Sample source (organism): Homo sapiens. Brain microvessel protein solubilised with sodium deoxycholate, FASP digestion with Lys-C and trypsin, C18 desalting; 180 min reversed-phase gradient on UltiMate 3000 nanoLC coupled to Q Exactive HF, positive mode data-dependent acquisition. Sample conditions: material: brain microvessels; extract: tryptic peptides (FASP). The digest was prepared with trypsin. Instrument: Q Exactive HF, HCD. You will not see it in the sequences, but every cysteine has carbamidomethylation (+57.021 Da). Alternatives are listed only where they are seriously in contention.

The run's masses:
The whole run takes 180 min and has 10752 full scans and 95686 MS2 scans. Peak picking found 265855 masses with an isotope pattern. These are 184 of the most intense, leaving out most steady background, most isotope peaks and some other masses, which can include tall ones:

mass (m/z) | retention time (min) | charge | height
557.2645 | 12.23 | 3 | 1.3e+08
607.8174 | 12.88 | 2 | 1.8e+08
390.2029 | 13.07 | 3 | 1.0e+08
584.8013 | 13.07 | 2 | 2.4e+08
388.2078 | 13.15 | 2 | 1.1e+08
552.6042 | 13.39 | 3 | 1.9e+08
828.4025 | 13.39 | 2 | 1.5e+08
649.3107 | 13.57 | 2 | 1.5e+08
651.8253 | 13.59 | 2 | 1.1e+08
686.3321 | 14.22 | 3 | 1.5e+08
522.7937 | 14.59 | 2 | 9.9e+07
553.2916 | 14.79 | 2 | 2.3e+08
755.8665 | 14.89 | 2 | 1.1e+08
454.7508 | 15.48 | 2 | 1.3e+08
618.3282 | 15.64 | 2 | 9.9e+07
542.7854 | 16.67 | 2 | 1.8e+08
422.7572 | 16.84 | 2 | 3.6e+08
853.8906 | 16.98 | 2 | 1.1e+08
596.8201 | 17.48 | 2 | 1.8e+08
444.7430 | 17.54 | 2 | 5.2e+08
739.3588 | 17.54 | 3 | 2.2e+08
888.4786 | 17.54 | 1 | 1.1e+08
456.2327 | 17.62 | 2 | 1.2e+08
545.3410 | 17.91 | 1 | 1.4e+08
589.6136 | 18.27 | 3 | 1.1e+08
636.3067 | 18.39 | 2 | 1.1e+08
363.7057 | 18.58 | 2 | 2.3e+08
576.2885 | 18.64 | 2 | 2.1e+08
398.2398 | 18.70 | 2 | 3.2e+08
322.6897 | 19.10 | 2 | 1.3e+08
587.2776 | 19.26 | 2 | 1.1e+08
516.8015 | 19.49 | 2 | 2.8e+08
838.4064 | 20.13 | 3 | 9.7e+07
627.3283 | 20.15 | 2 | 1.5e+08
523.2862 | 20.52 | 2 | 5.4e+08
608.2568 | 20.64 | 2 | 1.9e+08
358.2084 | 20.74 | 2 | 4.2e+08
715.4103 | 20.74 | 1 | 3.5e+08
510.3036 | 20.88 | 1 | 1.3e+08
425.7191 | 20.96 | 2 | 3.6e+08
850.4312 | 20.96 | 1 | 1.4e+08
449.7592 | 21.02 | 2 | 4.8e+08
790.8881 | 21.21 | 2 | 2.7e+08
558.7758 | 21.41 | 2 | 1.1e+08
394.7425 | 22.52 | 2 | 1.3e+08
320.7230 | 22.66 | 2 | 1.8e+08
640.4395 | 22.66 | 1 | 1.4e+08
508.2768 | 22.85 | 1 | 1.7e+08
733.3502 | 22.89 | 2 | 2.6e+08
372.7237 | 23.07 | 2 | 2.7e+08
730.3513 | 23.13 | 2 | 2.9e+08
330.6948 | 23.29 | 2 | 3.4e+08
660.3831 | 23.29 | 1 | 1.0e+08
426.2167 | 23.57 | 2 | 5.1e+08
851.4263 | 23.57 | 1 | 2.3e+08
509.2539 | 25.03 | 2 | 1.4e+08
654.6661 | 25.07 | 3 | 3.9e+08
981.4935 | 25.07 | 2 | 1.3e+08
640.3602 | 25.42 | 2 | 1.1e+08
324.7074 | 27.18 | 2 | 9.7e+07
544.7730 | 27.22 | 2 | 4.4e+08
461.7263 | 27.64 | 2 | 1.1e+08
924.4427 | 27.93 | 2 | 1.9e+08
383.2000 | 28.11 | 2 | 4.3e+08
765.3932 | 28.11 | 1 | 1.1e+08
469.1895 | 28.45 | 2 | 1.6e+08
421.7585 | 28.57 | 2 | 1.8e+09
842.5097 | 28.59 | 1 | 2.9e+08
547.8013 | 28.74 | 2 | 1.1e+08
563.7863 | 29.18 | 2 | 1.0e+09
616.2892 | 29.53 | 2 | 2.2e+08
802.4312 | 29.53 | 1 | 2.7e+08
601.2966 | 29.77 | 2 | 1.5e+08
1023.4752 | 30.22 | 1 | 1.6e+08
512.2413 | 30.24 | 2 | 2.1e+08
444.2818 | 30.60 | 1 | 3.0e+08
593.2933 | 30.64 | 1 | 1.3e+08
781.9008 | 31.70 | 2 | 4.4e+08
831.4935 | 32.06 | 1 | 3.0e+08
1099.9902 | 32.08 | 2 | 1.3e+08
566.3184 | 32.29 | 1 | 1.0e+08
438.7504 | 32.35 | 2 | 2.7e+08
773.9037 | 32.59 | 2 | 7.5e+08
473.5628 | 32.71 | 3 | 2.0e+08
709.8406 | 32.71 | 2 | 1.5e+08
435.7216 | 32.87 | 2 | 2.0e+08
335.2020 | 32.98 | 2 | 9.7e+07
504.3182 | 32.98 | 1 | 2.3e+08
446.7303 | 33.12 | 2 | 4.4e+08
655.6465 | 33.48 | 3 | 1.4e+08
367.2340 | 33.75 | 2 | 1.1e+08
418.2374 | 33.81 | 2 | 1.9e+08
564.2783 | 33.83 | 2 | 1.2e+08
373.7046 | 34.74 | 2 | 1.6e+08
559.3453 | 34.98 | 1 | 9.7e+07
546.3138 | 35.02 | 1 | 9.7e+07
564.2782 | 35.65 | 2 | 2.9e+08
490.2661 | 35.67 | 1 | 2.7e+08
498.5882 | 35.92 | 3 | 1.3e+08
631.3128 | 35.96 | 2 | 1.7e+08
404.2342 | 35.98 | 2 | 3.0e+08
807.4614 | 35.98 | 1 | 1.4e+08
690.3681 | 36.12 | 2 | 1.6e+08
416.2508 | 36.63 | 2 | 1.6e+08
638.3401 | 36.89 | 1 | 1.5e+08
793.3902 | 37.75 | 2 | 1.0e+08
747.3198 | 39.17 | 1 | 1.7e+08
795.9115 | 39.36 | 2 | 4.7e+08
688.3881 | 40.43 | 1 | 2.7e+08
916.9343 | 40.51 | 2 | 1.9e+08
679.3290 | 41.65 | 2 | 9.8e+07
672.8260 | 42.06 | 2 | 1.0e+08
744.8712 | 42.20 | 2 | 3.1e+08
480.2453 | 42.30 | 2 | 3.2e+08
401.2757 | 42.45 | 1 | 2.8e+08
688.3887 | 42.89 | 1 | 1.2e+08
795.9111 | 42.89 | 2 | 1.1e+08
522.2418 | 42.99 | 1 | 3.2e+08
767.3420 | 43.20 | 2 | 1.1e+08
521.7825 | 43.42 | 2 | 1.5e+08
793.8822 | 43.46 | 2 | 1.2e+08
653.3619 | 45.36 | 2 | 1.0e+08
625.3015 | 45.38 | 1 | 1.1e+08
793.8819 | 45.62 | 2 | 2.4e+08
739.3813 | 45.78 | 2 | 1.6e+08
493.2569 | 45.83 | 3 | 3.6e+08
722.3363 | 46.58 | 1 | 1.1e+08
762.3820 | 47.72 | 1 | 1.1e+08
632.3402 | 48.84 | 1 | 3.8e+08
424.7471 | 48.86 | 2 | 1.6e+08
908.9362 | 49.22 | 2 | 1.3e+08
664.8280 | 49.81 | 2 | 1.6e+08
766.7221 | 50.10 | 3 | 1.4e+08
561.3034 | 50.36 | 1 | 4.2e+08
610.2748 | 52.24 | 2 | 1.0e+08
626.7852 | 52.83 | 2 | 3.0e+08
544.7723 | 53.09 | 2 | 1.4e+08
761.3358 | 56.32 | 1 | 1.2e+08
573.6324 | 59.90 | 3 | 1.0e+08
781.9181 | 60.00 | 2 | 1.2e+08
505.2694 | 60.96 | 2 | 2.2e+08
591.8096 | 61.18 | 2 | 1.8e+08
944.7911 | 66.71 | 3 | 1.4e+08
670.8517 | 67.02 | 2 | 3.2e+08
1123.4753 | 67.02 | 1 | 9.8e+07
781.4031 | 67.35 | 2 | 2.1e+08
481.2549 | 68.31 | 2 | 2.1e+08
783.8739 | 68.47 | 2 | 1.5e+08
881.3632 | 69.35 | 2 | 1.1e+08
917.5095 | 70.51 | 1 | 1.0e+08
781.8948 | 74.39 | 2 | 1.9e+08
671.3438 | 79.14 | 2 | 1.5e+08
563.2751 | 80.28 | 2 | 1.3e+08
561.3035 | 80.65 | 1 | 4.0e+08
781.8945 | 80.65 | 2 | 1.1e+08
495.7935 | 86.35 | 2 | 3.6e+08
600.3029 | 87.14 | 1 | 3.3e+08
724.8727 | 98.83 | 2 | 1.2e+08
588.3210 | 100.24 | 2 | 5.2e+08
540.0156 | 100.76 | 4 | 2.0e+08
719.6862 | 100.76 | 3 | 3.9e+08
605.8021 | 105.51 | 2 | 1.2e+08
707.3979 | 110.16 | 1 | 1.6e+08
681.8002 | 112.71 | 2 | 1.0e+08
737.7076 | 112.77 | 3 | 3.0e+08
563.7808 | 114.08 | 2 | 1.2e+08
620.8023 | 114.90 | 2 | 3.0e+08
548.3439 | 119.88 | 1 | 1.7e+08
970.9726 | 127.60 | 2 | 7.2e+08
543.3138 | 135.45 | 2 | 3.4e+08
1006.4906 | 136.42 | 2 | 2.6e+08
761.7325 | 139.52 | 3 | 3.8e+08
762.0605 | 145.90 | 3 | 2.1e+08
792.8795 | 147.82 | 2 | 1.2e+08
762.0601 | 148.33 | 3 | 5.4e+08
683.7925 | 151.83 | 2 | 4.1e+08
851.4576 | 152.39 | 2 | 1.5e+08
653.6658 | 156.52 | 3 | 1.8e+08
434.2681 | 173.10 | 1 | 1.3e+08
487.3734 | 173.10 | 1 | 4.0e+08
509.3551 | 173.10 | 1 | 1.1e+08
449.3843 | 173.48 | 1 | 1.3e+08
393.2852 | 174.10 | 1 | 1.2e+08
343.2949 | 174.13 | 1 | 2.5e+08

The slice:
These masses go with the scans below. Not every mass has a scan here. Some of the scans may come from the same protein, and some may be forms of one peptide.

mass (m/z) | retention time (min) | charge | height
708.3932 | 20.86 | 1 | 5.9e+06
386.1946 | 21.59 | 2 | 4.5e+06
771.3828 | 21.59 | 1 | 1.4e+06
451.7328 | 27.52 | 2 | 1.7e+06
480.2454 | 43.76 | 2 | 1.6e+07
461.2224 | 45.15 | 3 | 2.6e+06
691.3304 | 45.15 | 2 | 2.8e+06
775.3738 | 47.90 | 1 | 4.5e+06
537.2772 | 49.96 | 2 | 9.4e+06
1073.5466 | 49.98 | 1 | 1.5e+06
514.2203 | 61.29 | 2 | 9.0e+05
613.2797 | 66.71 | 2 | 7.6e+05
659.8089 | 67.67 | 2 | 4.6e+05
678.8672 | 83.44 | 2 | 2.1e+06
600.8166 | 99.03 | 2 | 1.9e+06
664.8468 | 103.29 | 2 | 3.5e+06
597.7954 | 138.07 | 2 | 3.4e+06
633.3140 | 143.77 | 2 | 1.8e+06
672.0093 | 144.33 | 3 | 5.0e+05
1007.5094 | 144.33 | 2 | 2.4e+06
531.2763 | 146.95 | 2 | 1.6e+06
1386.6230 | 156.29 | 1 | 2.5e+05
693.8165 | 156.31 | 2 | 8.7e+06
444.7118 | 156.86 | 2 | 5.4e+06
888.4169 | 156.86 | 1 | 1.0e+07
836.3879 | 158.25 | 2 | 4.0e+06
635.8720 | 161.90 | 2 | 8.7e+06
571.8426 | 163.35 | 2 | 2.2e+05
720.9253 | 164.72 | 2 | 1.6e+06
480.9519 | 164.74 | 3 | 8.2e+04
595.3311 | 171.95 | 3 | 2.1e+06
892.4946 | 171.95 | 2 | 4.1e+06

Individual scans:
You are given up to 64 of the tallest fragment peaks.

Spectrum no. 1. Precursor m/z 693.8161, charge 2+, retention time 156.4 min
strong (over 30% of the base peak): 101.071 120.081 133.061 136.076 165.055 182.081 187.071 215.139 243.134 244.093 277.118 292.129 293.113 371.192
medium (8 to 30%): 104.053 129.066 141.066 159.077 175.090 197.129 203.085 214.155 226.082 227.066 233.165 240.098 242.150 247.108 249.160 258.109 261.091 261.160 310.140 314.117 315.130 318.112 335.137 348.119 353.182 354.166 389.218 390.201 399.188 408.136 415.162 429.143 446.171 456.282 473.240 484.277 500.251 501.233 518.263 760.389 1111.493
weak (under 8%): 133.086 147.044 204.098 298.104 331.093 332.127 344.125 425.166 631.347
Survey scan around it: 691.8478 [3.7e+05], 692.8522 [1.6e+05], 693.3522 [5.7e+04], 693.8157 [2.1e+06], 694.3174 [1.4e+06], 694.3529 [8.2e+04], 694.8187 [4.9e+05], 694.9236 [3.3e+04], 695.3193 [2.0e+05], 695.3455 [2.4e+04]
Ranking:
- LEQLFEMADQY (confidence 0.99)
Source protein: 2',3'-cyclic-nucleotide 3'-phosphodiesterase (CNP, P09543)
Identified fragments:
m/z 101.071: immonium Q
m/z 104.053: immonium M
m/z 120.081: immonium F
m/z 136.076: immonium Y
m/z 159.077: int. AD-28
m/z 175.090: int. MA-28
m/z 182.081: y1
m/z 187.071: int. AD
m/z 203.085: int. MA
m/z 214.155: int. QL-28
m/z 215.139: a2
m/z 233.165: int. LF-28
m/z 240.098: int. EQ-18
m/z 242.150: int. QL
m/z 243.134: b2
m/z 244.093: int. DQ
m/z 258.109: int. EQ
m/z 261.091: int. EM
m/z 261.160: int. LF
m/z 277.118: int. FE
m/z 292.129: y2-18
m/z 293.113: y2-17
m/z 310.140: y2
m/z 314.117: int. EMA-18
m/z 315.130: int. ADQ
m/z 318.112: int. MAD
m/z 332.127: int. EMA
m/z 353.182: b3-18
m/z 354.166: b3-17
m/z 371.192: b3
m/z 389.218: int. QLF
m/z 390.201: int. LFE
m/z 408.136: y3-17
m/z 425.166: y3
m/z 446.171: int. MADQ
m/z 456.282: a4
m/z 484.277: b4
m/z 518.263: int. EQLF
m/z 631.347: b5
m/z 760.389: b6

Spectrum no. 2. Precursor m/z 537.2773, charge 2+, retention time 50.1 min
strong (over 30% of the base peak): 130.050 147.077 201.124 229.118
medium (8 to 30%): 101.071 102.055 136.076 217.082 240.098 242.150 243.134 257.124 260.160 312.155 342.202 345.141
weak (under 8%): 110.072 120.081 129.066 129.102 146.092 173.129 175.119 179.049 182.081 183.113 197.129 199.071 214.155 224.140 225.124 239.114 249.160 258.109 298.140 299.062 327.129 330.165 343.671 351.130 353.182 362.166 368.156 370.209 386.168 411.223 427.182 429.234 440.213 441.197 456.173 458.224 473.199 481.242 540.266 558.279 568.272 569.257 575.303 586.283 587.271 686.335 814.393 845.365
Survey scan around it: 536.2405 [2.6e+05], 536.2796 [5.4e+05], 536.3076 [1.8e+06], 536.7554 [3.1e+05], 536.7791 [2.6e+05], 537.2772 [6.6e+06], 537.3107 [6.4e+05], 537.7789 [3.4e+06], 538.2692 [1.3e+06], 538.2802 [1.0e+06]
Ranking:
- VELSEQQLQ (confidence 0.99)
Source protein: 2',3'-cyclic-nucleotide 3'-phosphodiesterase (CNP, P09543)
Identified fragments:
m/z 101.071: immonium Q
m/z 102.055: immonium E
m/z 129.066: y1-18
m/z 130.050: y1-17
m/z 147.077: y1
m/z 199.071: int. SE-18
m/z 201.124: a2
m/z 217.082: int. SE
m/z 229.118: b2
m/z 240.098: int. EQ-18
m/z 242.150: y2-18
m/z 243.134: y2-17
m/z 257.124: int. QQ
m/z 258.109: int. EQ
m/z 260.160: y2
m/z 312.155: int. ELS-18
m/z 327.129: int. SEQ-18
m/z 330.165: int. ELS
m/z 342.202: b3
m/z 345.141: int. SEQ
m/z 368.156: int. EQQ-18
m/z 370.209: y3-18
m/z 386.168: int. EQQ
m/z 411.223: b4-18
m/z 429.234: b4
m/z 458.224: int. LSEQ
m/z 473.199: int. SEQQ
m/z 540.266: b5-18
m/z 558.279: b5
m/z 686.335: b6
m/z 814.393: b7

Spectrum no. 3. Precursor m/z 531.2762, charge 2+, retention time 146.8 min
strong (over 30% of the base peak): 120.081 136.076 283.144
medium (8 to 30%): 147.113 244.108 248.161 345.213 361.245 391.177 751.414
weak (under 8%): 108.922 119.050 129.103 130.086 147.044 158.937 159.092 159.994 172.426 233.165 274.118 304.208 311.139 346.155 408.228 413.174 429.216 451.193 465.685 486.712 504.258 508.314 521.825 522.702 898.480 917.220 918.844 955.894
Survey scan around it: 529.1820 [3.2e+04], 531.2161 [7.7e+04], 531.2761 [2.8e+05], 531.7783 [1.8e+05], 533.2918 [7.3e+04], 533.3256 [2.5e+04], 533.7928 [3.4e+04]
Ranking:
- YFGWFLTK (confidence 0.99)
Source protein: 2',3'-cyclic-nucleotide 3'-phosphodiesterase (CNP, P09543)
Identified fragments:
m/z 120.081: immonium F
m/z 129.103: y1-18
m/z 130.086: y1-17
m/z 136.076: immonium Y
m/z 147.113: y1
m/z 159.092: immonium W
m/z 244.108: int. GW
m/z 248.161: y2
m/z 283.144: a2
m/z 311.139: b2
m/z 361.245: y3
m/z 391.177: int. FGW
m/z 504.258: int. GWFL
m/z 508.314: y4
m/z 751.414: y6
m/z 898.480: y7

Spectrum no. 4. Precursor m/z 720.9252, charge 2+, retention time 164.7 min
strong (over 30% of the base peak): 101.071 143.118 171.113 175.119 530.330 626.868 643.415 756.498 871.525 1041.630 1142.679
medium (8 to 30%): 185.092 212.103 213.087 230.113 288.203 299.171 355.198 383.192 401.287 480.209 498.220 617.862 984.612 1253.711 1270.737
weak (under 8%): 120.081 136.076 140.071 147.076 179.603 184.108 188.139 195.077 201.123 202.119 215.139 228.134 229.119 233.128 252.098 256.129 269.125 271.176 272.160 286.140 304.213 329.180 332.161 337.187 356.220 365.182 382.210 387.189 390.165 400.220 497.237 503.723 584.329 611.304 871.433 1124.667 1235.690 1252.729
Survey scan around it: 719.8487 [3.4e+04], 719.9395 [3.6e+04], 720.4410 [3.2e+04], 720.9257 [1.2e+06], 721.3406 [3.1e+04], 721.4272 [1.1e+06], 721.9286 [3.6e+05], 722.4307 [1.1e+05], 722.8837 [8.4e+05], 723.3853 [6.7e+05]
Ranking:
- AVQTGLDLLEILR (confidence 0.99)
Source protein: 2',3'-cyclic-nucleotide 3'-phosphodiesterase (CNP, P09543)
Identified fragments:
m/z 101.071: immonium Q
m/z 143.118: a2
m/z 171.113: b2
m/z 175.119: y1
m/z 201.123: int. LD-28
m/z 202.119: int. QT-28
m/z 212.103: int. QT-18
m/z 228.134: int. VQ
m/z 229.119: int. LD
m/z 230.113: int. QT
m/z 271.176: a3
m/z 272.160: int. TGL
m/z 286.140: int. GLD
m/z 288.203: y2
m/z 299.171: b3
m/z 329.180: int. VQT
m/z 356.220: int. LLE
m/z 382.210: b4-18
m/z 383.192: b4-17
m/z 387.189: int. TGLD
m/z 400.220: b4
m/z 401.287: y3
m/z 530.330: y4
m/z 626.868: y11-18^2
m/z 643.415: y5
m/z 756.498: y6
m/z 871.525: y7
m/z 984.612: y8
m/z 1041.630: y9
m/z 1124.667: y10-18
m/z 1142.679: y10
m/z 1252.729: y11-18
m/z 1253.711: y11-17
m/z 1270.737: y11

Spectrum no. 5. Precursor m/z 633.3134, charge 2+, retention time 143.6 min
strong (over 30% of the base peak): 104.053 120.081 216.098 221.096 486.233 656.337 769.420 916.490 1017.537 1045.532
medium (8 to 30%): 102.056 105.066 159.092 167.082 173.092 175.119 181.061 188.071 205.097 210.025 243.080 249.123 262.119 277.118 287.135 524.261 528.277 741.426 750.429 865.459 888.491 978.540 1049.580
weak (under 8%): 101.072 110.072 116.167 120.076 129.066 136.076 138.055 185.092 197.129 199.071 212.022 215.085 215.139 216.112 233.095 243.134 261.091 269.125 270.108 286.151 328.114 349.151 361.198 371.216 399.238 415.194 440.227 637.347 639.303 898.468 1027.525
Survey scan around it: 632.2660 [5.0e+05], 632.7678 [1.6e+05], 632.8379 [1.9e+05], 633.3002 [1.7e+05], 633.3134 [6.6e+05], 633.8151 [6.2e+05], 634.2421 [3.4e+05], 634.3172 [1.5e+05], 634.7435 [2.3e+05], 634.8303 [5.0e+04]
Ranking:
- ERLEQLFEMA (confidence 0.99)
Source protein: 2',3'-cyclic-nucleotide 3'-phosphodiesterase (CNP, P09543)
Identified fragments:
m/z 101.072: immonium Q
m/z 102.056: a1
m/z 104.053: immonium M
m/z 120.081: immonium F
m/z 215.139: int. LE-28
m/z 221.096: y2
m/z 233.095: int. EM-28
m/z 243.080: int. EM-18
m/z 243.134: int. LE
m/z 249.123: int. FE-28
m/z 261.091: int. EM
m/z 269.125: b2-17
m/z 277.118: int. FE
m/z 286.151: b2
m/z 399.238: b3
m/z 528.277: b4
m/z 656.337: b5
m/z 741.426: a6
m/z 769.420: b6
m/z 888.491: a7
m/z 916.490: b7
m/z 1017.537: a8
m/z 1027.525: b8-18
m/z 1045.532: b8

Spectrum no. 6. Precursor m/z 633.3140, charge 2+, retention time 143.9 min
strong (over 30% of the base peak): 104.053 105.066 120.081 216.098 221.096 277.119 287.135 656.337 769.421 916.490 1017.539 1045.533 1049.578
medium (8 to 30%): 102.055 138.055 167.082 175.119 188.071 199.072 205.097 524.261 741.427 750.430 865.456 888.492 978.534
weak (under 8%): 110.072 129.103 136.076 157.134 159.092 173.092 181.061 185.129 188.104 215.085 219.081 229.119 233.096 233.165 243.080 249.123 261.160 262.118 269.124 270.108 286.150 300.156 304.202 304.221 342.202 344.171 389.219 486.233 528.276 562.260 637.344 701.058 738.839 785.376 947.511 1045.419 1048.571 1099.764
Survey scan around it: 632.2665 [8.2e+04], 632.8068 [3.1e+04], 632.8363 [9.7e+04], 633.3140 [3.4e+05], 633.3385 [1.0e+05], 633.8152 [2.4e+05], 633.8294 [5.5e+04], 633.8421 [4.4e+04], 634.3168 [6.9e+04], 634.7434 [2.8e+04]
The same precursor as scan 5 and at about the same time. Recurring here: that scan's b2, b4, b5, b6, b7, b8 and y2.
Ranking:
- ERLEQLFEMA (confidence 0.98)
Source protein: 2',3'-cyclic-nucleotide 3'-phosphodiesterase (CNP, P09543)
Identified fragments:
m/z 102.055: a1
m/z 104.053: immonium M
m/z 120.081: immonium F
m/z 221.096: y2
m/z 233.165: int. LF-28
m/z 249.123: int. FE-28
m/z 261.160: int. LF
m/z 269.124: b2-17
m/z 277.119: int. FE
m/z 286.150: b2
m/z 389.219: int. QLF
m/z 528.276: b4
m/z 656.337: b5
m/z 741.427: a6
m/z 769.421: b6
m/z 888.492: a7
m/z 916.490: b7
m/z 1017.539: a8
m/z 1045.533: b8

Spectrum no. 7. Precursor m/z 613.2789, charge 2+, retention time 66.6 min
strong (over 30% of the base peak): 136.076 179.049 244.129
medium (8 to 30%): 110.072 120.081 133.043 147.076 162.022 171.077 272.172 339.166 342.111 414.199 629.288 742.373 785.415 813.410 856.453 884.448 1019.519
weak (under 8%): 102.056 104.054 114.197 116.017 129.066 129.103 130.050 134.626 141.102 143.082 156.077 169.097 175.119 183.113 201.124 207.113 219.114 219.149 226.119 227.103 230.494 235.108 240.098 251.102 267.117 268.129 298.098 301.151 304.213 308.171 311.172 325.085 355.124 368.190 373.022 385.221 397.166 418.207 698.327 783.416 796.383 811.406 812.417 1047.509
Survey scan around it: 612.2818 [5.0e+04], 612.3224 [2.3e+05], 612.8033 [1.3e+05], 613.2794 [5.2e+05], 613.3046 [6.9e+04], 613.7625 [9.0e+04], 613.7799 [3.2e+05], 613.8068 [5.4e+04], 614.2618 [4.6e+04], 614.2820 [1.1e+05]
Ranking:
- RLDEDLAAYC (confidence 0.99)
Source protein: 2',3'-cyclic-nucleotide 3'-phosphodiesterase (CNP, P09543)
Identified fragments:
m/z 102.056: immonium E
m/z 133.043: immonium C(cam)
m/z 136.076: immonium Y
m/z 143.082: int. AA
m/z 179.049: y1
m/z 207.113: int. AY-28
m/z 235.108: int. AY
m/z 342.111: y2
m/z 368.190: b3-17
m/z 385.221: b3
m/z 629.288: b5
m/z 742.373: b6
m/z 785.415: a7
m/z 796.383: b7-17
m/z 813.410: b7
m/z 856.453: a8
m/z 884.448: b8
m/z 1019.519: a9
m/z 1047.509: b9

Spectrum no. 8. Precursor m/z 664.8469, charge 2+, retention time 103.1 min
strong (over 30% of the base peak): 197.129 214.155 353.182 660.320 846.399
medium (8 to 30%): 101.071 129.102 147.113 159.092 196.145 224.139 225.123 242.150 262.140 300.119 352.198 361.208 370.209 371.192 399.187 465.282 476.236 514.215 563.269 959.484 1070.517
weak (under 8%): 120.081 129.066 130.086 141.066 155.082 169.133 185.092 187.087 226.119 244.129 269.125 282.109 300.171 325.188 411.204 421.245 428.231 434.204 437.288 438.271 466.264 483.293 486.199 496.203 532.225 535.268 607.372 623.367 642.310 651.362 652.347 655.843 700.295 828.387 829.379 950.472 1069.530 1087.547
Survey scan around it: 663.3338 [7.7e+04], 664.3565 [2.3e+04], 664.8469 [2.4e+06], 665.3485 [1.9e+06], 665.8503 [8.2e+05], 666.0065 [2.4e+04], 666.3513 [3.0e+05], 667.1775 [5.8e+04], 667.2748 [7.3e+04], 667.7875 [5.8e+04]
Ranking:
- QLQLWPSDVDK (confidence 0.99)
Source protein: 2',3'-cyclic-nucleotide 3'-phosphodiesterase (CNP, P09543)
Identified fragments:
m/z 101.071: a1
m/z 129.102: y1-18
m/z 130.086: y1-17
m/z 147.113: y1
m/z 159.092: immonium W
m/z 185.092: int. PS
m/z 214.155: a2
m/z 224.139: b2-18
m/z 225.123: b2-17
m/z 242.150: b2
m/z 244.129: y2-18
m/z 262.140: y2
m/z 282.109: int. PSD-18
m/z 300.119: int. PSD
m/z 300.171: int. LW
m/z 352.198: b3-18
m/z 353.182: b3-17
m/z 361.208: y3
m/z 370.209: b3
m/z 399.187: int. PSDV
m/z 428.231: int. QLW
m/z 465.282: b4-18
m/z 466.264: b4-17
m/z 476.236: y4
m/z 483.293: b4
m/z 486.199: int. WPSD
m/z 514.215: int. PSDVD
m/z 535.268: y9-18^2
m/z 563.269: y5
m/z 642.310: y6-18
m/z 651.362: b5-18
m/z 652.347: b5-17
m/z 655.843: parent-18^2
m/z 660.320: y6
m/z 828.387: y7-18
m/z 829.379: y7-17
m/z 846.399: y7
m/z 950.472: b8-18
m/z 959.484: y8
m/z 1069.530: y9-18
m/z 1070.517: y9-17
m/z 1087.547: y9

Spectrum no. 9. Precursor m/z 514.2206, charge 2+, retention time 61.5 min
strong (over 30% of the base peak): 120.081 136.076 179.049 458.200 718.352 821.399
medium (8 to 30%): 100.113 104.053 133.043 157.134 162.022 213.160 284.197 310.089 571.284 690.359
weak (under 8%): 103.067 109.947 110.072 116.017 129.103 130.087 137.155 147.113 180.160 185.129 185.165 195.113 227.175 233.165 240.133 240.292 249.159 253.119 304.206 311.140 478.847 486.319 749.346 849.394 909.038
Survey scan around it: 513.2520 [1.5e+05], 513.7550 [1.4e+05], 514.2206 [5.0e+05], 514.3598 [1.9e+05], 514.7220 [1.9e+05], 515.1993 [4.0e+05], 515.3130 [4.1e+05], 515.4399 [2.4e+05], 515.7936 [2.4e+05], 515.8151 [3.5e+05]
Ranking:
- RGEDLFMC (confidence 0.95)
Source protein: DnaJ homolog subfamily A member 1 (DNAJA1, P31689)
Identified fragments:
m/z 104.053: immonium M
m/z 120.081: immonium F
m/z 133.043: immonium C(cam)
m/z 179.049: y1
m/z 310.089: y2
m/z 458.200: b4
m/z 571.284: b5
m/z 690.359: a6
m/z 718.352: b6
m/z 821.399: a7
m/z 849.394: b7

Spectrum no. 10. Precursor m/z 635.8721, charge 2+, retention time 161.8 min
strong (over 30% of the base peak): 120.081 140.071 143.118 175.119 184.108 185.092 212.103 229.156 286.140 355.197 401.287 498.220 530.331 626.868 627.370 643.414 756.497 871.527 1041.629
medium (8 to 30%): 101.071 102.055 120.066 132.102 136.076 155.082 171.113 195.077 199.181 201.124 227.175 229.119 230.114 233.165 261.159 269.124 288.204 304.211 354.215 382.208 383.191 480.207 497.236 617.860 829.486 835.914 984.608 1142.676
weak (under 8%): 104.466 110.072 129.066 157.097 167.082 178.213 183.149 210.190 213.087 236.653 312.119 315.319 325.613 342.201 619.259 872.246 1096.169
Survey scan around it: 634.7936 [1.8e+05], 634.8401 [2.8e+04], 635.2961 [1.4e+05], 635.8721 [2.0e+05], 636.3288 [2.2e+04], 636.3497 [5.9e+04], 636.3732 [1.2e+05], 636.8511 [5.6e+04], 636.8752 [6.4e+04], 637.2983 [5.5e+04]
Against scan 4, the neutral mass is about 170.11 Da lighter. Recurring here: that scan's y3, y4, y5, y6, y7, y8, y9 and y10. Moved by the same mass: that scan's b4 to 230.114 (b2 here).
Ranking:
- QTGLDLLEILR (confidence 0.99)
Source protein: 2',3'-cyclic-nucleotide 3'-phosphodiesterase (CNP, P09543)
Identified fragments:
m/z 101.071: a1
m/z 102.055: immonium E
m/z 143.118: int. GL-28
m/z 171.113: int. GL
m/z 175.119: y1
m/z 199.181: int. LL-28
m/z 201.124: int. LD-28
m/z 212.103: b2-18
m/z 213.087: b2-17
m/z 227.175: int. LL
m/z 229.119: int. LD
m/z 230.114: b2
m/z 269.124: b3-18
m/z 286.140: int. GLD
m/z 288.204: y2
m/z 342.201: int. LDL
m/z 382.208: b4-18
m/z 383.191: b4-17
m/z 401.287: y3
m/z 497.236: b5-18
m/z 498.220: b5-17
m/z 530.331: y4
m/z 626.868: parent-18^2
m/z 627.370: parent-18^2 isotope
m/z 643.414: y5
m/z 756.497: y6
m/z 871.527: y7
m/z 984.608: y8
m/z 1041.629: y9
m/z 1142.676: y10

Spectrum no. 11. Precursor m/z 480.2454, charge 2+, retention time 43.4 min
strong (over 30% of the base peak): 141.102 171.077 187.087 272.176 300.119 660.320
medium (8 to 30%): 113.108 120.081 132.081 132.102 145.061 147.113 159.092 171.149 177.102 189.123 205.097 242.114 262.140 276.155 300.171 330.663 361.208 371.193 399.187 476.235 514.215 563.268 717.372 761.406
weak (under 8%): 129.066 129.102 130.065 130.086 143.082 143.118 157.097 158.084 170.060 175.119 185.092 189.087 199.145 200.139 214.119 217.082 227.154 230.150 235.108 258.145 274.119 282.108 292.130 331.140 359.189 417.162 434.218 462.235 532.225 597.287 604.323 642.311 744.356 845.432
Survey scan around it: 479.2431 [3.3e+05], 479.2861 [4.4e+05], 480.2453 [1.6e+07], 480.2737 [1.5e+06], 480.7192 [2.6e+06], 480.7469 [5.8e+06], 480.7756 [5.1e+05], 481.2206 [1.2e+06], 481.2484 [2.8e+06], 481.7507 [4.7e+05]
Compared with scan 8, this peptide measures about 369.20 Da lighter. Shared peaks include scan 8's y1, y2, y3, y4, y5 and y6.
Ranking:
- LWPSDVDK (confidence 0.99)
Source protein: 2',3'-cyclic-nucleotide 3'-phosphodiesterase (CNP, P09543)
Identified fragments:
m/z 129.102: y1-18
m/z 130.086: y1-17
m/z 147.113: y1
m/z 159.092: immonium W
m/z 262.140: y2
m/z 272.176: a2
m/z 282.108: int. PSD-18
m/z 300.119: int. PSD
m/z 300.171: b2
m/z 330.663: y6^2
m/z 361.208: y3
m/z 399.187: int. PSDV
m/z 417.162: int. SDVD
m/z 476.235: y4
m/z 514.215: int. PSDVD
m/z 563.268: y5
m/z 642.311: y6-18
m/z 660.320: y6

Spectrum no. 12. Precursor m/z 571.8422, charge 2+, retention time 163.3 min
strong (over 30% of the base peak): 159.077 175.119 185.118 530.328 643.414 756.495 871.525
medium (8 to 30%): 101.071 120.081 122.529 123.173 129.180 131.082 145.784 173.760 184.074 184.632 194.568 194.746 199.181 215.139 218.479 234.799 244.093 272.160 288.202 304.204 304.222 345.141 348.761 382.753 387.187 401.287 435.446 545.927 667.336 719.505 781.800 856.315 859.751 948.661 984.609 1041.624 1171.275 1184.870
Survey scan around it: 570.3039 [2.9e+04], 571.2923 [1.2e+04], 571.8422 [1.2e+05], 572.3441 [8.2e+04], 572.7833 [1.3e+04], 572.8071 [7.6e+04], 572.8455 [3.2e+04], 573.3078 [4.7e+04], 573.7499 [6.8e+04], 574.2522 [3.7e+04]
Against scan 10, this peptide measures about 128.06 Da lighter. Shared peaks include scan 10's y2, y3, y4, y5, y6, y7, y8 and y9.
Ranking:
- TGLDLLEILR (confidence 0.99)
Source protein: 2',3'-cyclic-nucleotide 3'-phosphodiesterase (CNP, P09543)
Identified fragments:
m/z 131.082: a2
m/z 159.077: b2
m/z 175.119: y1
m/z 272.160: b3
m/z 288.202: y2
m/z 387.187: b4
m/z 401.287: y3
m/z 530.328: y4
m/z 643.414: y5
m/z 756.495: y6
m/z 871.525: y7
m/z 984.609: y8
m/z 1041.624: y9

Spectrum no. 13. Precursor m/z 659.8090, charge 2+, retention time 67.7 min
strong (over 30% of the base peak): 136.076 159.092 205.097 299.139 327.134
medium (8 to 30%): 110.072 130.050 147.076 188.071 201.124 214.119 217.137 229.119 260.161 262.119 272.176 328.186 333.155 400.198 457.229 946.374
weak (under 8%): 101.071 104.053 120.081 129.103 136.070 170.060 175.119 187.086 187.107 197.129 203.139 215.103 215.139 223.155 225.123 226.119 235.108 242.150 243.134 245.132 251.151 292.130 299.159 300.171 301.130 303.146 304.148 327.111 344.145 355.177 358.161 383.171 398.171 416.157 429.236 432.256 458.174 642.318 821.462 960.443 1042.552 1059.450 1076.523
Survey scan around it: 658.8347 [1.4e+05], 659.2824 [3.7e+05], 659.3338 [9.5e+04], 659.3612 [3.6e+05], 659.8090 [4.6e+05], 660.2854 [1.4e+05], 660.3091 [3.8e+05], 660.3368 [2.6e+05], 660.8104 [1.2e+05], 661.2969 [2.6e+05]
Ranking:
- YHDLECQLIQ (confidence 0.65)
Source protein: Exocyst complex component 5 (EXOC5, O00471), if the peptide is right
Identified fragments:
m/z 101.071: immonium Q
m/z 110.072: immonium H
m/z 130.050: y1-17
m/z 136.076: immonium Y
m/z 147.076: y1
m/z 242.150: y2-18
m/z 243.134: y2-17
m/z 260.161: y2
m/z 301.130: b2
m/z 358.161: int. DLE
m/z 416.157: b3
m/z 946.374: b7
m/z 1059.450: b8

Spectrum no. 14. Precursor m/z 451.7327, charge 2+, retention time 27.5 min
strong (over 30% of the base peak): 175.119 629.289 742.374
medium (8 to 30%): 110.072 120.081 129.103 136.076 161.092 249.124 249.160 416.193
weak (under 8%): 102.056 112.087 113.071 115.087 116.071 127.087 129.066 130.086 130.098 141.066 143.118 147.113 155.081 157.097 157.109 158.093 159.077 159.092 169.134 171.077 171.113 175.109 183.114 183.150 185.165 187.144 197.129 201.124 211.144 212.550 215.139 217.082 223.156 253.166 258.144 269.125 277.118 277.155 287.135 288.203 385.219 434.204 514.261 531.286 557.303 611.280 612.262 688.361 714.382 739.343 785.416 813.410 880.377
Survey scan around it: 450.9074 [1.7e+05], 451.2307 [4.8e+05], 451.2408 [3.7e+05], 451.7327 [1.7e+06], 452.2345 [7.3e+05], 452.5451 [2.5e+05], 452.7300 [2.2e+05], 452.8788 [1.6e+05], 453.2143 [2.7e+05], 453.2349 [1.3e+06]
Against scan 7, the neutral mass is about 323.09 Da lighter. Recurring here: that scan's b3, b5, b6 and b7.
Ranking:
- RLDEDLAA (confidence 0.98)
Source protein: 2',3'-cyclic-nucleotide 3'-phosphodiesterase (CNP, P09543)
Identified fragments:
m/z 102.056: immonium E
m/z 112.087: immonium R-17
m/z 161.092: y2
m/z 249.124: b4-17^2
m/z 253.166: b2-17
m/z 385.219: b3
m/z 514.261: b4
m/z 611.280: b5-18
m/z 612.262: b5-17
m/z 629.289: b5
m/z 714.382: a6
m/z 742.374: b6
m/z 785.416: a7
m/z 813.410: b7

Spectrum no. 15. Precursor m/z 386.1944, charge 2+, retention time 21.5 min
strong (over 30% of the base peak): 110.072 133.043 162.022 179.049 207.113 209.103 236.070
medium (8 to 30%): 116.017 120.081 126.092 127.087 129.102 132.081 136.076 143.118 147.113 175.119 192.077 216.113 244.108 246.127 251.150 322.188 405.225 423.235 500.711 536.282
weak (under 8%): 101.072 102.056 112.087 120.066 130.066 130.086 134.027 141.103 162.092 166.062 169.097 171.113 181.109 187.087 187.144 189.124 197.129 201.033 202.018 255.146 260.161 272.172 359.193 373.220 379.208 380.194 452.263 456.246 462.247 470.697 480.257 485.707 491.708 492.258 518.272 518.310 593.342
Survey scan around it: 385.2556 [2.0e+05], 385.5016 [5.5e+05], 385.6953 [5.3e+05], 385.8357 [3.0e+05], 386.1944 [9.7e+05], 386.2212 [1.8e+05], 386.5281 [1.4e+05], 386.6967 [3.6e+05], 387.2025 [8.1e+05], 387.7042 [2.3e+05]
Ranking:
- AHITLGC (confidence 0.98)
Source protein: 2',3'-cyclic-nucleotide 3'-phosphodiesterase (CNP, P09543)
Identified fragments:
m/z 110.072: immonium H
m/z 133.043: immonium C(cam)
m/z 179.049: y1
m/z 181.109: a2
m/z 209.103: b2
m/z 236.070: y2
m/z 322.188: b3
m/z 405.225: b4-18
m/z 423.235: b4
m/z 518.310: b5-18
m/z 593.342: b6

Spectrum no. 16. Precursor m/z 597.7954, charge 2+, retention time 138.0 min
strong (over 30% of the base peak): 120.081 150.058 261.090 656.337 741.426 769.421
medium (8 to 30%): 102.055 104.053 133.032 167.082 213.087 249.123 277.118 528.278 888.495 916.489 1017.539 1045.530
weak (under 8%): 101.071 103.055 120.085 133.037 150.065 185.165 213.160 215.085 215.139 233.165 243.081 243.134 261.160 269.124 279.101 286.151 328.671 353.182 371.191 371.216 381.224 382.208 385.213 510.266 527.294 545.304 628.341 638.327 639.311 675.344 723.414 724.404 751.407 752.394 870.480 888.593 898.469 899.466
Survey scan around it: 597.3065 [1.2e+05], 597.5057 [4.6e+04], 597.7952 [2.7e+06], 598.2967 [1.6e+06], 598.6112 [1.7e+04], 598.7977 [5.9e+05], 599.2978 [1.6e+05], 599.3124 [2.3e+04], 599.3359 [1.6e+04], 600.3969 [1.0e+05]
Relative to scan 5, the neutral mass is about 71.04 Da lighter. The peaks in common include scan 5's b2, b4, b5, b6, b7 and b8. Moved by the same mass: that scan's y2 to 150.058 (y1 here).
Ranking:
- ERLEQLFEM (confidence 0.99)
Source protein: 2',3'-cyclic-nucleotide 3'-phosphodiesterase (CNP, P09543)
Identified fragments:
m/z 101.071: immonium Q
m/z 102.055: a1
m/z 104.053: immonium M
m/z 120.081: immonium F
m/z 150.058: y1
m/z 215.139: int. LE-28
m/z 233.165: int. LF-28
m/z 243.134: int. LE
m/z 249.123: int. FE-28
m/z 261.090: y2-18
m/z 261.160: int. LF
m/z 269.124: b2-17
m/z 277.118: int. FE
m/z 279.101: y2
m/z 286.151: b2
m/z 328.671: b5^2
m/z 353.182: int. LEQ-18
m/z 371.191: int. LEQ
m/z 381.224: b3-18
m/z 382.208: b3-17
m/z 385.213: b6^2
m/z 510.266: b4-18
m/z 527.294: int. RLEQ
m/z 528.278: b4
m/z 628.341: a5
m/z 638.327: b5-18
m/z 639.311: b5-17
m/z 656.337: b5
m/z 741.426: a6
m/z 751.407: b6-18
m/z 752.394: b6-17
m/z 769.421: b6
m/z 888.495: a7
m/z 899.466: b7-17
m/z 916.489: b7
m/z 1017.539: a8
m/z 1045.530: b8

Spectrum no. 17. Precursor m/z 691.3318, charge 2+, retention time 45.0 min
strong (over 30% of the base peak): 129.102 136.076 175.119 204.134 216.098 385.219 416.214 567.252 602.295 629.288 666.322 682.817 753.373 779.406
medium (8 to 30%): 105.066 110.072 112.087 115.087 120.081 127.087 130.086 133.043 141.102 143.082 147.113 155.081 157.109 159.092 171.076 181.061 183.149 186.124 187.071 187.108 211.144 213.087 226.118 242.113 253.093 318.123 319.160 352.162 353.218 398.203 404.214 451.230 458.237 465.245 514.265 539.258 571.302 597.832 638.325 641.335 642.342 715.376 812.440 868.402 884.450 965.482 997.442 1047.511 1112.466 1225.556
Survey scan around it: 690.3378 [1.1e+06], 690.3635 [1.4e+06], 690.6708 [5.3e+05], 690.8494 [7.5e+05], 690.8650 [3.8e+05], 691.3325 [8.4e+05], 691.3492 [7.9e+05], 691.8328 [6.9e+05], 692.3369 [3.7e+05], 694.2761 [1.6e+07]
Against scan 7, the neutral mass is about 156.11 Da heavier. Recurring here: scan 7's b3, b5, b8 and b9.
Ranking:
- RLDEDLAAYCR (confidence 0.99)
Source protein: 2',3'-cyclic-nucleotide 3'-phosphodiesterase (CNP, P09543)
Identified fragments:
m/z 112.087: immonium R-17
m/z 133.043: immonium C(cam)
m/z 136.076: immonium Y
m/z 157.109: y1-18
m/z 175.119: y1
m/z 318.123: y2-17
m/z 385.219: b3
m/z 398.203: b7-18^2
m/z 514.265: b4
m/z 629.288: b5
m/z 682.817: parent-17^2
m/z 753.373: y6
m/z 868.402: y7
m/z 884.450: b8
m/z 997.442: y8
m/z 1047.511: b9
m/z 1112.466: y9
m/z 1225.556: y10

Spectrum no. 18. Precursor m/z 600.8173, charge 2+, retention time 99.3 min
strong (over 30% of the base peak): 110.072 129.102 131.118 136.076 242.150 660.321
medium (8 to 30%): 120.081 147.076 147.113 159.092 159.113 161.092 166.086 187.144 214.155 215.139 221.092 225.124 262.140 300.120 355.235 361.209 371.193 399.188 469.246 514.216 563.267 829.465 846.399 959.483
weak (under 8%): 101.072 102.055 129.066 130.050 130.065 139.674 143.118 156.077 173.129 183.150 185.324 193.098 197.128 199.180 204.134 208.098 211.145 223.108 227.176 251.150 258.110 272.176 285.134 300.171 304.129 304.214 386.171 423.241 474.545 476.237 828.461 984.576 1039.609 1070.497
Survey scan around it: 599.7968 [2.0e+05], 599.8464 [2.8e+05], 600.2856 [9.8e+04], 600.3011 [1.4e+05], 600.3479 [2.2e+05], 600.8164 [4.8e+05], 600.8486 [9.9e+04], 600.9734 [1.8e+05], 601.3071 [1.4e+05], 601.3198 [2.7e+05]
Against scan 8, this peptide measures about 128.06 Da lighter. Shared peaks include scan 8's y1, y2, y3, y4, y5, y6, y7 and y8. Shifted by that mass: scan 8's b3 to 242.150 (b2 here), b4 to 355.235 (b3 here).
Ranking:
- LQLWPSDVDK (confidence 0.99)
Source protein: 2',3'-cyclic-nucleotide 3'-phosphodiesterase (CNP, P09543)
Identified fragments:
m/z 101.072: immonium Q
m/z 129.102: y1-18
m/z 147.113: y1
m/z 159.092: immonium W
m/z 214.155: a2
m/z 225.124: b2-17
m/z 242.150: b2
m/z 262.140: y2
m/z 272.176: int. LW-28
m/z 300.120: int. PSD
m/z 300.171: int. LW
m/z 355.235: b3
m/z 361.209: y3
m/z 399.188: int. PSDV
m/z 476.237: y4
m/z 514.216: int. PSDVD
m/z 563.267: y5
m/z 660.321: y6
m/z 846.399: y7
m/z 959.483: y8

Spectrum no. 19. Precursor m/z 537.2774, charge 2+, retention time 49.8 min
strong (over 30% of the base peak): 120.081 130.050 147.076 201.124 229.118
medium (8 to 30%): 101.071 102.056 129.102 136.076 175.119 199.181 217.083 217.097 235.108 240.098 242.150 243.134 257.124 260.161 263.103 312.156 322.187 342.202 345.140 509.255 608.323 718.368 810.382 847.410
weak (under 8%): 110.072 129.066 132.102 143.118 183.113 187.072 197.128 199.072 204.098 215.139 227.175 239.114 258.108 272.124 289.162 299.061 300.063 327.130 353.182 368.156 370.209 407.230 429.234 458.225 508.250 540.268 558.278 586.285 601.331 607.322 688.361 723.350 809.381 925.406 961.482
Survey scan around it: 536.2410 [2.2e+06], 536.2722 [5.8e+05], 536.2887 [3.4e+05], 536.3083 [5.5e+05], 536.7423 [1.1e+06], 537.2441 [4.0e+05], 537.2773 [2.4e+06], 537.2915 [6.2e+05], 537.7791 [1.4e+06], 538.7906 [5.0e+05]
The same precursor as scan 2 and at about the same time. The peaks in common include scan 2's b2, b3, b4, b5, y1 and y2.
Ranking:
- VELSEQQLQ (confidence 0.99)
Source protein: 2',3'-cyclic-nucleotide 3'-phosphodiesterase (CNP, P09543)
Identified fragments:
m/z 101.071: immonium Q
m/z 102.056: immonium E
m/z 129.066: y1-18
m/z 130.050: y1-17
m/z 147.076: y1
m/z 201.124: a2
m/z 229.118: b2
m/z 242.150: y2-18
m/z 243.134: y2-17
m/z 260.161: y2
m/z 327.130: int. SEQ-18
m/z 342.202: b3
m/z 345.140: int. SEQ
m/z 370.209: y3-18
m/z 429.234: b4
m/z 458.225: int. LSEQ
m/z 540.268: b5-18
m/z 558.278: b5

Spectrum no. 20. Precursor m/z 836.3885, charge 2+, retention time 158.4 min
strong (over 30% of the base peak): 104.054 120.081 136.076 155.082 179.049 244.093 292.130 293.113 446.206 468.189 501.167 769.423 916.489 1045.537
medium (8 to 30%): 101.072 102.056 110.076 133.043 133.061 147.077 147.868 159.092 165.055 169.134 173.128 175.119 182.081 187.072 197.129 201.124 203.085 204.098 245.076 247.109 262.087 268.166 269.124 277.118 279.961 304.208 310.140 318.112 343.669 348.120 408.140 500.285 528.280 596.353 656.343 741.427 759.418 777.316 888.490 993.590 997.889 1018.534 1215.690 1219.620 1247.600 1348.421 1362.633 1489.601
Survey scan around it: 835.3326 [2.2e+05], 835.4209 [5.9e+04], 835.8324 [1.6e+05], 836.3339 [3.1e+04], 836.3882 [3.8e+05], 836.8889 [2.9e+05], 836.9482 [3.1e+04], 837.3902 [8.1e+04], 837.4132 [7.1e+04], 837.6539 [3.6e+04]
Relative to scan 1, this peptide measures about 285.14 Da heavier. Shared peaks include that scan's y1 and y2. Moved by the same mass: scan 1's b2 to 528.280 (b4 here), b3 to 656.343 (b5 here), b4 to 769.423 (b6 here), b5 to 916.489 (b7 here), b6 to 1045.537 (b8 here).
Ranking:
- ERLEQLFEMADQY (confidence 0.99)
Source protein: 2',3'-cyclic-nucleotide 3'-phosphodiesterase (CNP, P09543)
Identified fragments:
m/z 101.072: immonium Q
m/z 102.056: a1
m/z 104.054: immonium M
m/z 120.081: immonium F
m/z 136.076: immonium Y
m/z 182.081: y1
m/z 269.124: b2-17
m/z 292.130: y2-18
m/z 293.113: y2-17
m/z 310.140: y2
m/z 318.112: int. MAD
m/z 408.140: y3-17
m/z 500.285: a4
m/z 528.280: b4
m/z 656.343: b5
m/z 741.427: a6
m/z 769.423: b6
m/z 888.490: a7
m/z 916.489: b7
m/z 1045.537: b8
m/z 1219.620: a10
m/z 1247.600: b10
m/z 1362.633: b11

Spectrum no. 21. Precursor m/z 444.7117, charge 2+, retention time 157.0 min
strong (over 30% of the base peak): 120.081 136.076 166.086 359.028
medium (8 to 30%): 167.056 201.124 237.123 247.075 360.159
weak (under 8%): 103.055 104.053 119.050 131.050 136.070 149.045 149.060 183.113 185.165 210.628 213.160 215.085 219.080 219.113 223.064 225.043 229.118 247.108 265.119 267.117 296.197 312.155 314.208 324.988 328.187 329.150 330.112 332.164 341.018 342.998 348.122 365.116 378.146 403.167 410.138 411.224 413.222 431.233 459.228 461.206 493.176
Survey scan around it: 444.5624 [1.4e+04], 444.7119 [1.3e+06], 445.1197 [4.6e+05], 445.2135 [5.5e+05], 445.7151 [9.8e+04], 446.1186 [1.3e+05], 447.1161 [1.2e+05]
Ranking:
- MDLVTYF (confidence 0.95)
Source protein: 2',3'-cyclic-nucleotide 3'-phosphodiesterase (CNP, P09543)
Identified fragments:
m/z 104.053: immonium M
m/z 120.081: immonium F
m/z 136.076: immonium Y
m/z 166.086: y1
m/z 183.113: int. VT-18
m/z 185.165: int. LV-28
m/z 201.124: int. VT
m/z 213.160: int. LV
m/z 219.080: a2
m/z 229.118: int. DL
m/z 237.123: int. TY-28
m/z 247.075: b2
m/z 247.108: int. TY-18
m/z 265.119: int. TY
m/z 296.197: int. LVT-18
m/z 314.208: int. LVT
m/z 328.187: int. DLV
m/z 329.150: y2
m/z 332.164: a3
m/z 360.159: b3
m/z 431.233: a4
m/z 459.228: b4

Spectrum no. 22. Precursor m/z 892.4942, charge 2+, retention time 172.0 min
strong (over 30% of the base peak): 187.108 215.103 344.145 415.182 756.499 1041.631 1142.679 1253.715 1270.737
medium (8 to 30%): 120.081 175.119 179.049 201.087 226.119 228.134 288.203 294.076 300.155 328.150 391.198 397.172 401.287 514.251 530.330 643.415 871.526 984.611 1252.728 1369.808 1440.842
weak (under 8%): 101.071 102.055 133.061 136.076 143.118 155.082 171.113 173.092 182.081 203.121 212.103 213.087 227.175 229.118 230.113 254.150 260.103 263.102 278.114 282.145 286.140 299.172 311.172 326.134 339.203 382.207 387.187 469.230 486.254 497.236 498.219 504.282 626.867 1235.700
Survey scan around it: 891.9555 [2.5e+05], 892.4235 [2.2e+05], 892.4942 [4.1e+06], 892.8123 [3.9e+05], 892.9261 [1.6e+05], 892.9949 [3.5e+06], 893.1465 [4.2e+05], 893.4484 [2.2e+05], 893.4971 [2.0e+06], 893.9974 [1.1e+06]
Compared with scan 4, the neutral mass is about 343.14 Da heavier. The peaks in common include scan 4's y4, y5, y6, y7, y8, y9, y10 and y11. Shifted by that mass: that scan's b2 to 514.251 (b5 here).
Ranking:
- DVEAVQTGLDLLEILR (confidence 0.99)
Source protein: 2',3'-cyclic-nucleotide 3'-phosphodiesterase (CNP, P09543)
Identified fragments:
m/z 101.071: immonium Q
m/z 102.055: immonium E
m/z 143.118: int. AV-28
m/z 171.113: int. AV
m/z 173.092: int. EA-28
m/z 175.119: y1
m/z 187.108: a2
m/z 201.087: int. EA
m/z 212.103: int. QT-18
m/z 215.103: b2
m/z 227.175: int. LL
m/z 228.134: int. VQ
m/z 229.118: int. VE
m/z 230.113: int. QT
m/z 282.145: int. VEA-18
m/z 286.140: int. GLD
m/z 288.203: y2
m/z 299.172: int. AVQ
m/z 300.155: int. VEA
m/z 326.134: b3-18
m/z 344.145: b3
m/z 387.187: a4
m/z 397.172: b4-18
m/z 401.287: y3
m/z 415.182: b4
m/z 486.254: a5
m/z 514.251: b5
m/z 530.330: y4
m/z 626.867: y11-18^2
m/z 643.415: y5
m/z 756.499: y6
m/z 871.526: y7
m/z 984.611: y8
m/z 1041.631: y9
m/z 1142.679: y10
m/z 1252.728: y11-18
m/z 1253.715: y11-17
m/z 1270.737: y11
m/z 1369.808: y12
m/z 1440.842: y13

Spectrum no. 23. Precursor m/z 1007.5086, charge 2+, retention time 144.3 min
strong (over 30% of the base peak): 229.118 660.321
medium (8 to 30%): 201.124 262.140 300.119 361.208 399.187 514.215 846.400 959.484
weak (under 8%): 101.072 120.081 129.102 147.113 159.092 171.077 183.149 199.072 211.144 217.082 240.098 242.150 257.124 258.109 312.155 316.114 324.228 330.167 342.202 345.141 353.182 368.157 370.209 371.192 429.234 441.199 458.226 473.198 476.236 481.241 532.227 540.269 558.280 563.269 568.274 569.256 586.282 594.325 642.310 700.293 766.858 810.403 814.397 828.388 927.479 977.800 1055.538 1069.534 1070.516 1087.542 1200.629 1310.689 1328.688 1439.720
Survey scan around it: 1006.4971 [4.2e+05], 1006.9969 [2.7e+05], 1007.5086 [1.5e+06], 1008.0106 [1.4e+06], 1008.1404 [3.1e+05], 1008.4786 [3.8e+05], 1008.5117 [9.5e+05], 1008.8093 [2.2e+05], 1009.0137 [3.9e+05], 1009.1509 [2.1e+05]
Against scan 8, the neutral mass is about 685.32 Da heavier. The peaks in common include scan 8's y2, y3, y4, y5, y6, y7, y8 and y9. Shifted by that mass: that scan's b2 to 927.479 (b8 here), b3 to 1055.538 (b9 here).
Ranking:
- VELSEQQLQLWPSDVDK (confidence 0.99)
Source protein: 2',3'-cyclic-nucleotide 3'-phosphodiesterase (CNP, P09543)
Identified fragments:
m/z 101.072: immonium Q
m/z 129.102: y1-18
m/z 147.113: y1
m/z 159.092: immonium W
m/z 199.072: int. SE-18
m/z 201.124: a2
m/z 217.082: int. SE
m/z 229.118: b2
m/z 240.098: int. EQ-18
m/z 242.150: int. QL
m/z 257.124: int. QQ
m/z 258.109: int. EQ
m/z 262.140: y2
m/z 300.119: int. PSD
m/z 312.155: int. ELS-18
m/z 330.167: int. ELS
m/z 342.202: b3
m/z 345.141: int. SEQ
m/z 361.208: y3
m/z 370.209: int. QQL
m/z 399.187: int. PSDV
m/z 429.234: b4
m/z 458.226: y4-18
m/z 473.198: int. SEQQ
m/z 476.236: y4
m/z 514.215: int. PSDVD
m/z 540.269: b5-18
m/z 558.280: b5
m/z 563.269: y5
m/z 642.310: y6-18
m/z 660.321: y6
m/z 814.397: b7
m/z 828.388: y7-18
m/z 846.400: y7
m/z 927.479: b8
m/z 959.484: y8
m/z 1055.538: b9
m/z 1069.534: y9-18
m/z 1070.516: y9-17
m/z 1087.542: y9
m/z 1200.629: y10
m/z 1328.688: y11
m/z 1439.720: y12-17

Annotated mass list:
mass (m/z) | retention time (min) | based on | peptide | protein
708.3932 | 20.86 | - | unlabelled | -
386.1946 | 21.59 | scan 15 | AHITLGC | CNP
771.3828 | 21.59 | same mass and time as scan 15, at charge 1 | AHITLGC | CNP
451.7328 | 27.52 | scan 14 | RLDEDLAA | CNP
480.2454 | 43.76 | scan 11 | LWPSDVDK | CNP
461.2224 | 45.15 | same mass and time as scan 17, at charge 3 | RLDEDLAAYCR | CNP
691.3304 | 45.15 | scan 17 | RLDEDLAAYCR | CNP
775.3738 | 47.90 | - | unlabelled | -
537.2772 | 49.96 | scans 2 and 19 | VELSEQQLQ | CNP
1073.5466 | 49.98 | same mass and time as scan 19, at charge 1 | VELSEQQLQ | CNP
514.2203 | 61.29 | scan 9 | RGEDLFMC | DNAJA1
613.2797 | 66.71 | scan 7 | RLDEDLAAYC | CNP
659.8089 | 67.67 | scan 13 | YHDLECQLIQ (uncertain) | EXOC5, if the peptide is right
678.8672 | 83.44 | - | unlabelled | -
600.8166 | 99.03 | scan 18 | LQLWPSDVDK | CNP
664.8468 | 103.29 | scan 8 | QLQLWPSDVDK | CNP
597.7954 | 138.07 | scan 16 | ERLEQLFEM | CNP
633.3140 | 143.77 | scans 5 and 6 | ERLEQLFEMA | CNP
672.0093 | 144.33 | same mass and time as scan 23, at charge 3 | VELSEQQLQLWPSDVDK | CNP
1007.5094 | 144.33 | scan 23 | VELSEQQLQLWPSDVDK | CNP
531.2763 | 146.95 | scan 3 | YFGWFLTK | CNP
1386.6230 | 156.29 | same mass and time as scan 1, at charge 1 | LEQLFEMADQY | CNP
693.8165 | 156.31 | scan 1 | LEQLFEMADQY | CNP
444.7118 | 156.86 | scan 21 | MDLVTYF | CNP
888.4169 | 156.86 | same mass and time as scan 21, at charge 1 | MDLVTYF | CNP
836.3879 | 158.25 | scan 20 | ERLEQLFEMADQY | CNP
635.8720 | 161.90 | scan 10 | QTGLDLLEILR | CNP
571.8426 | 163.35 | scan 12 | TGLDLLEILR | CNP
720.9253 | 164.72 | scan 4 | AVQTGLDLLEILR | CNP
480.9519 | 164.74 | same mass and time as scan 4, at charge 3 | AVQTGLDLLEILR | CNP
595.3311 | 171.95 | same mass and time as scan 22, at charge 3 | DVEAVQTGLDLLEILR | CNP
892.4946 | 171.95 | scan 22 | DVEAVQTGLDLLEILR | CNP

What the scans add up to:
- Scans 1, 2, 3, 4, 5, 6, 7, 8, 10, 11, 12, 14, 15, 16, 17, 18, 19, 20, 21, 22 and 23: 19 peptides of 2',3'-cyclic-nucleotide 3'-phosphodiesterase (CNP, P09543). These scans cover residues 102-112, 129-141, 189-196, 236-242, 300-316, 329-335 and 338-353 of its 421 residues.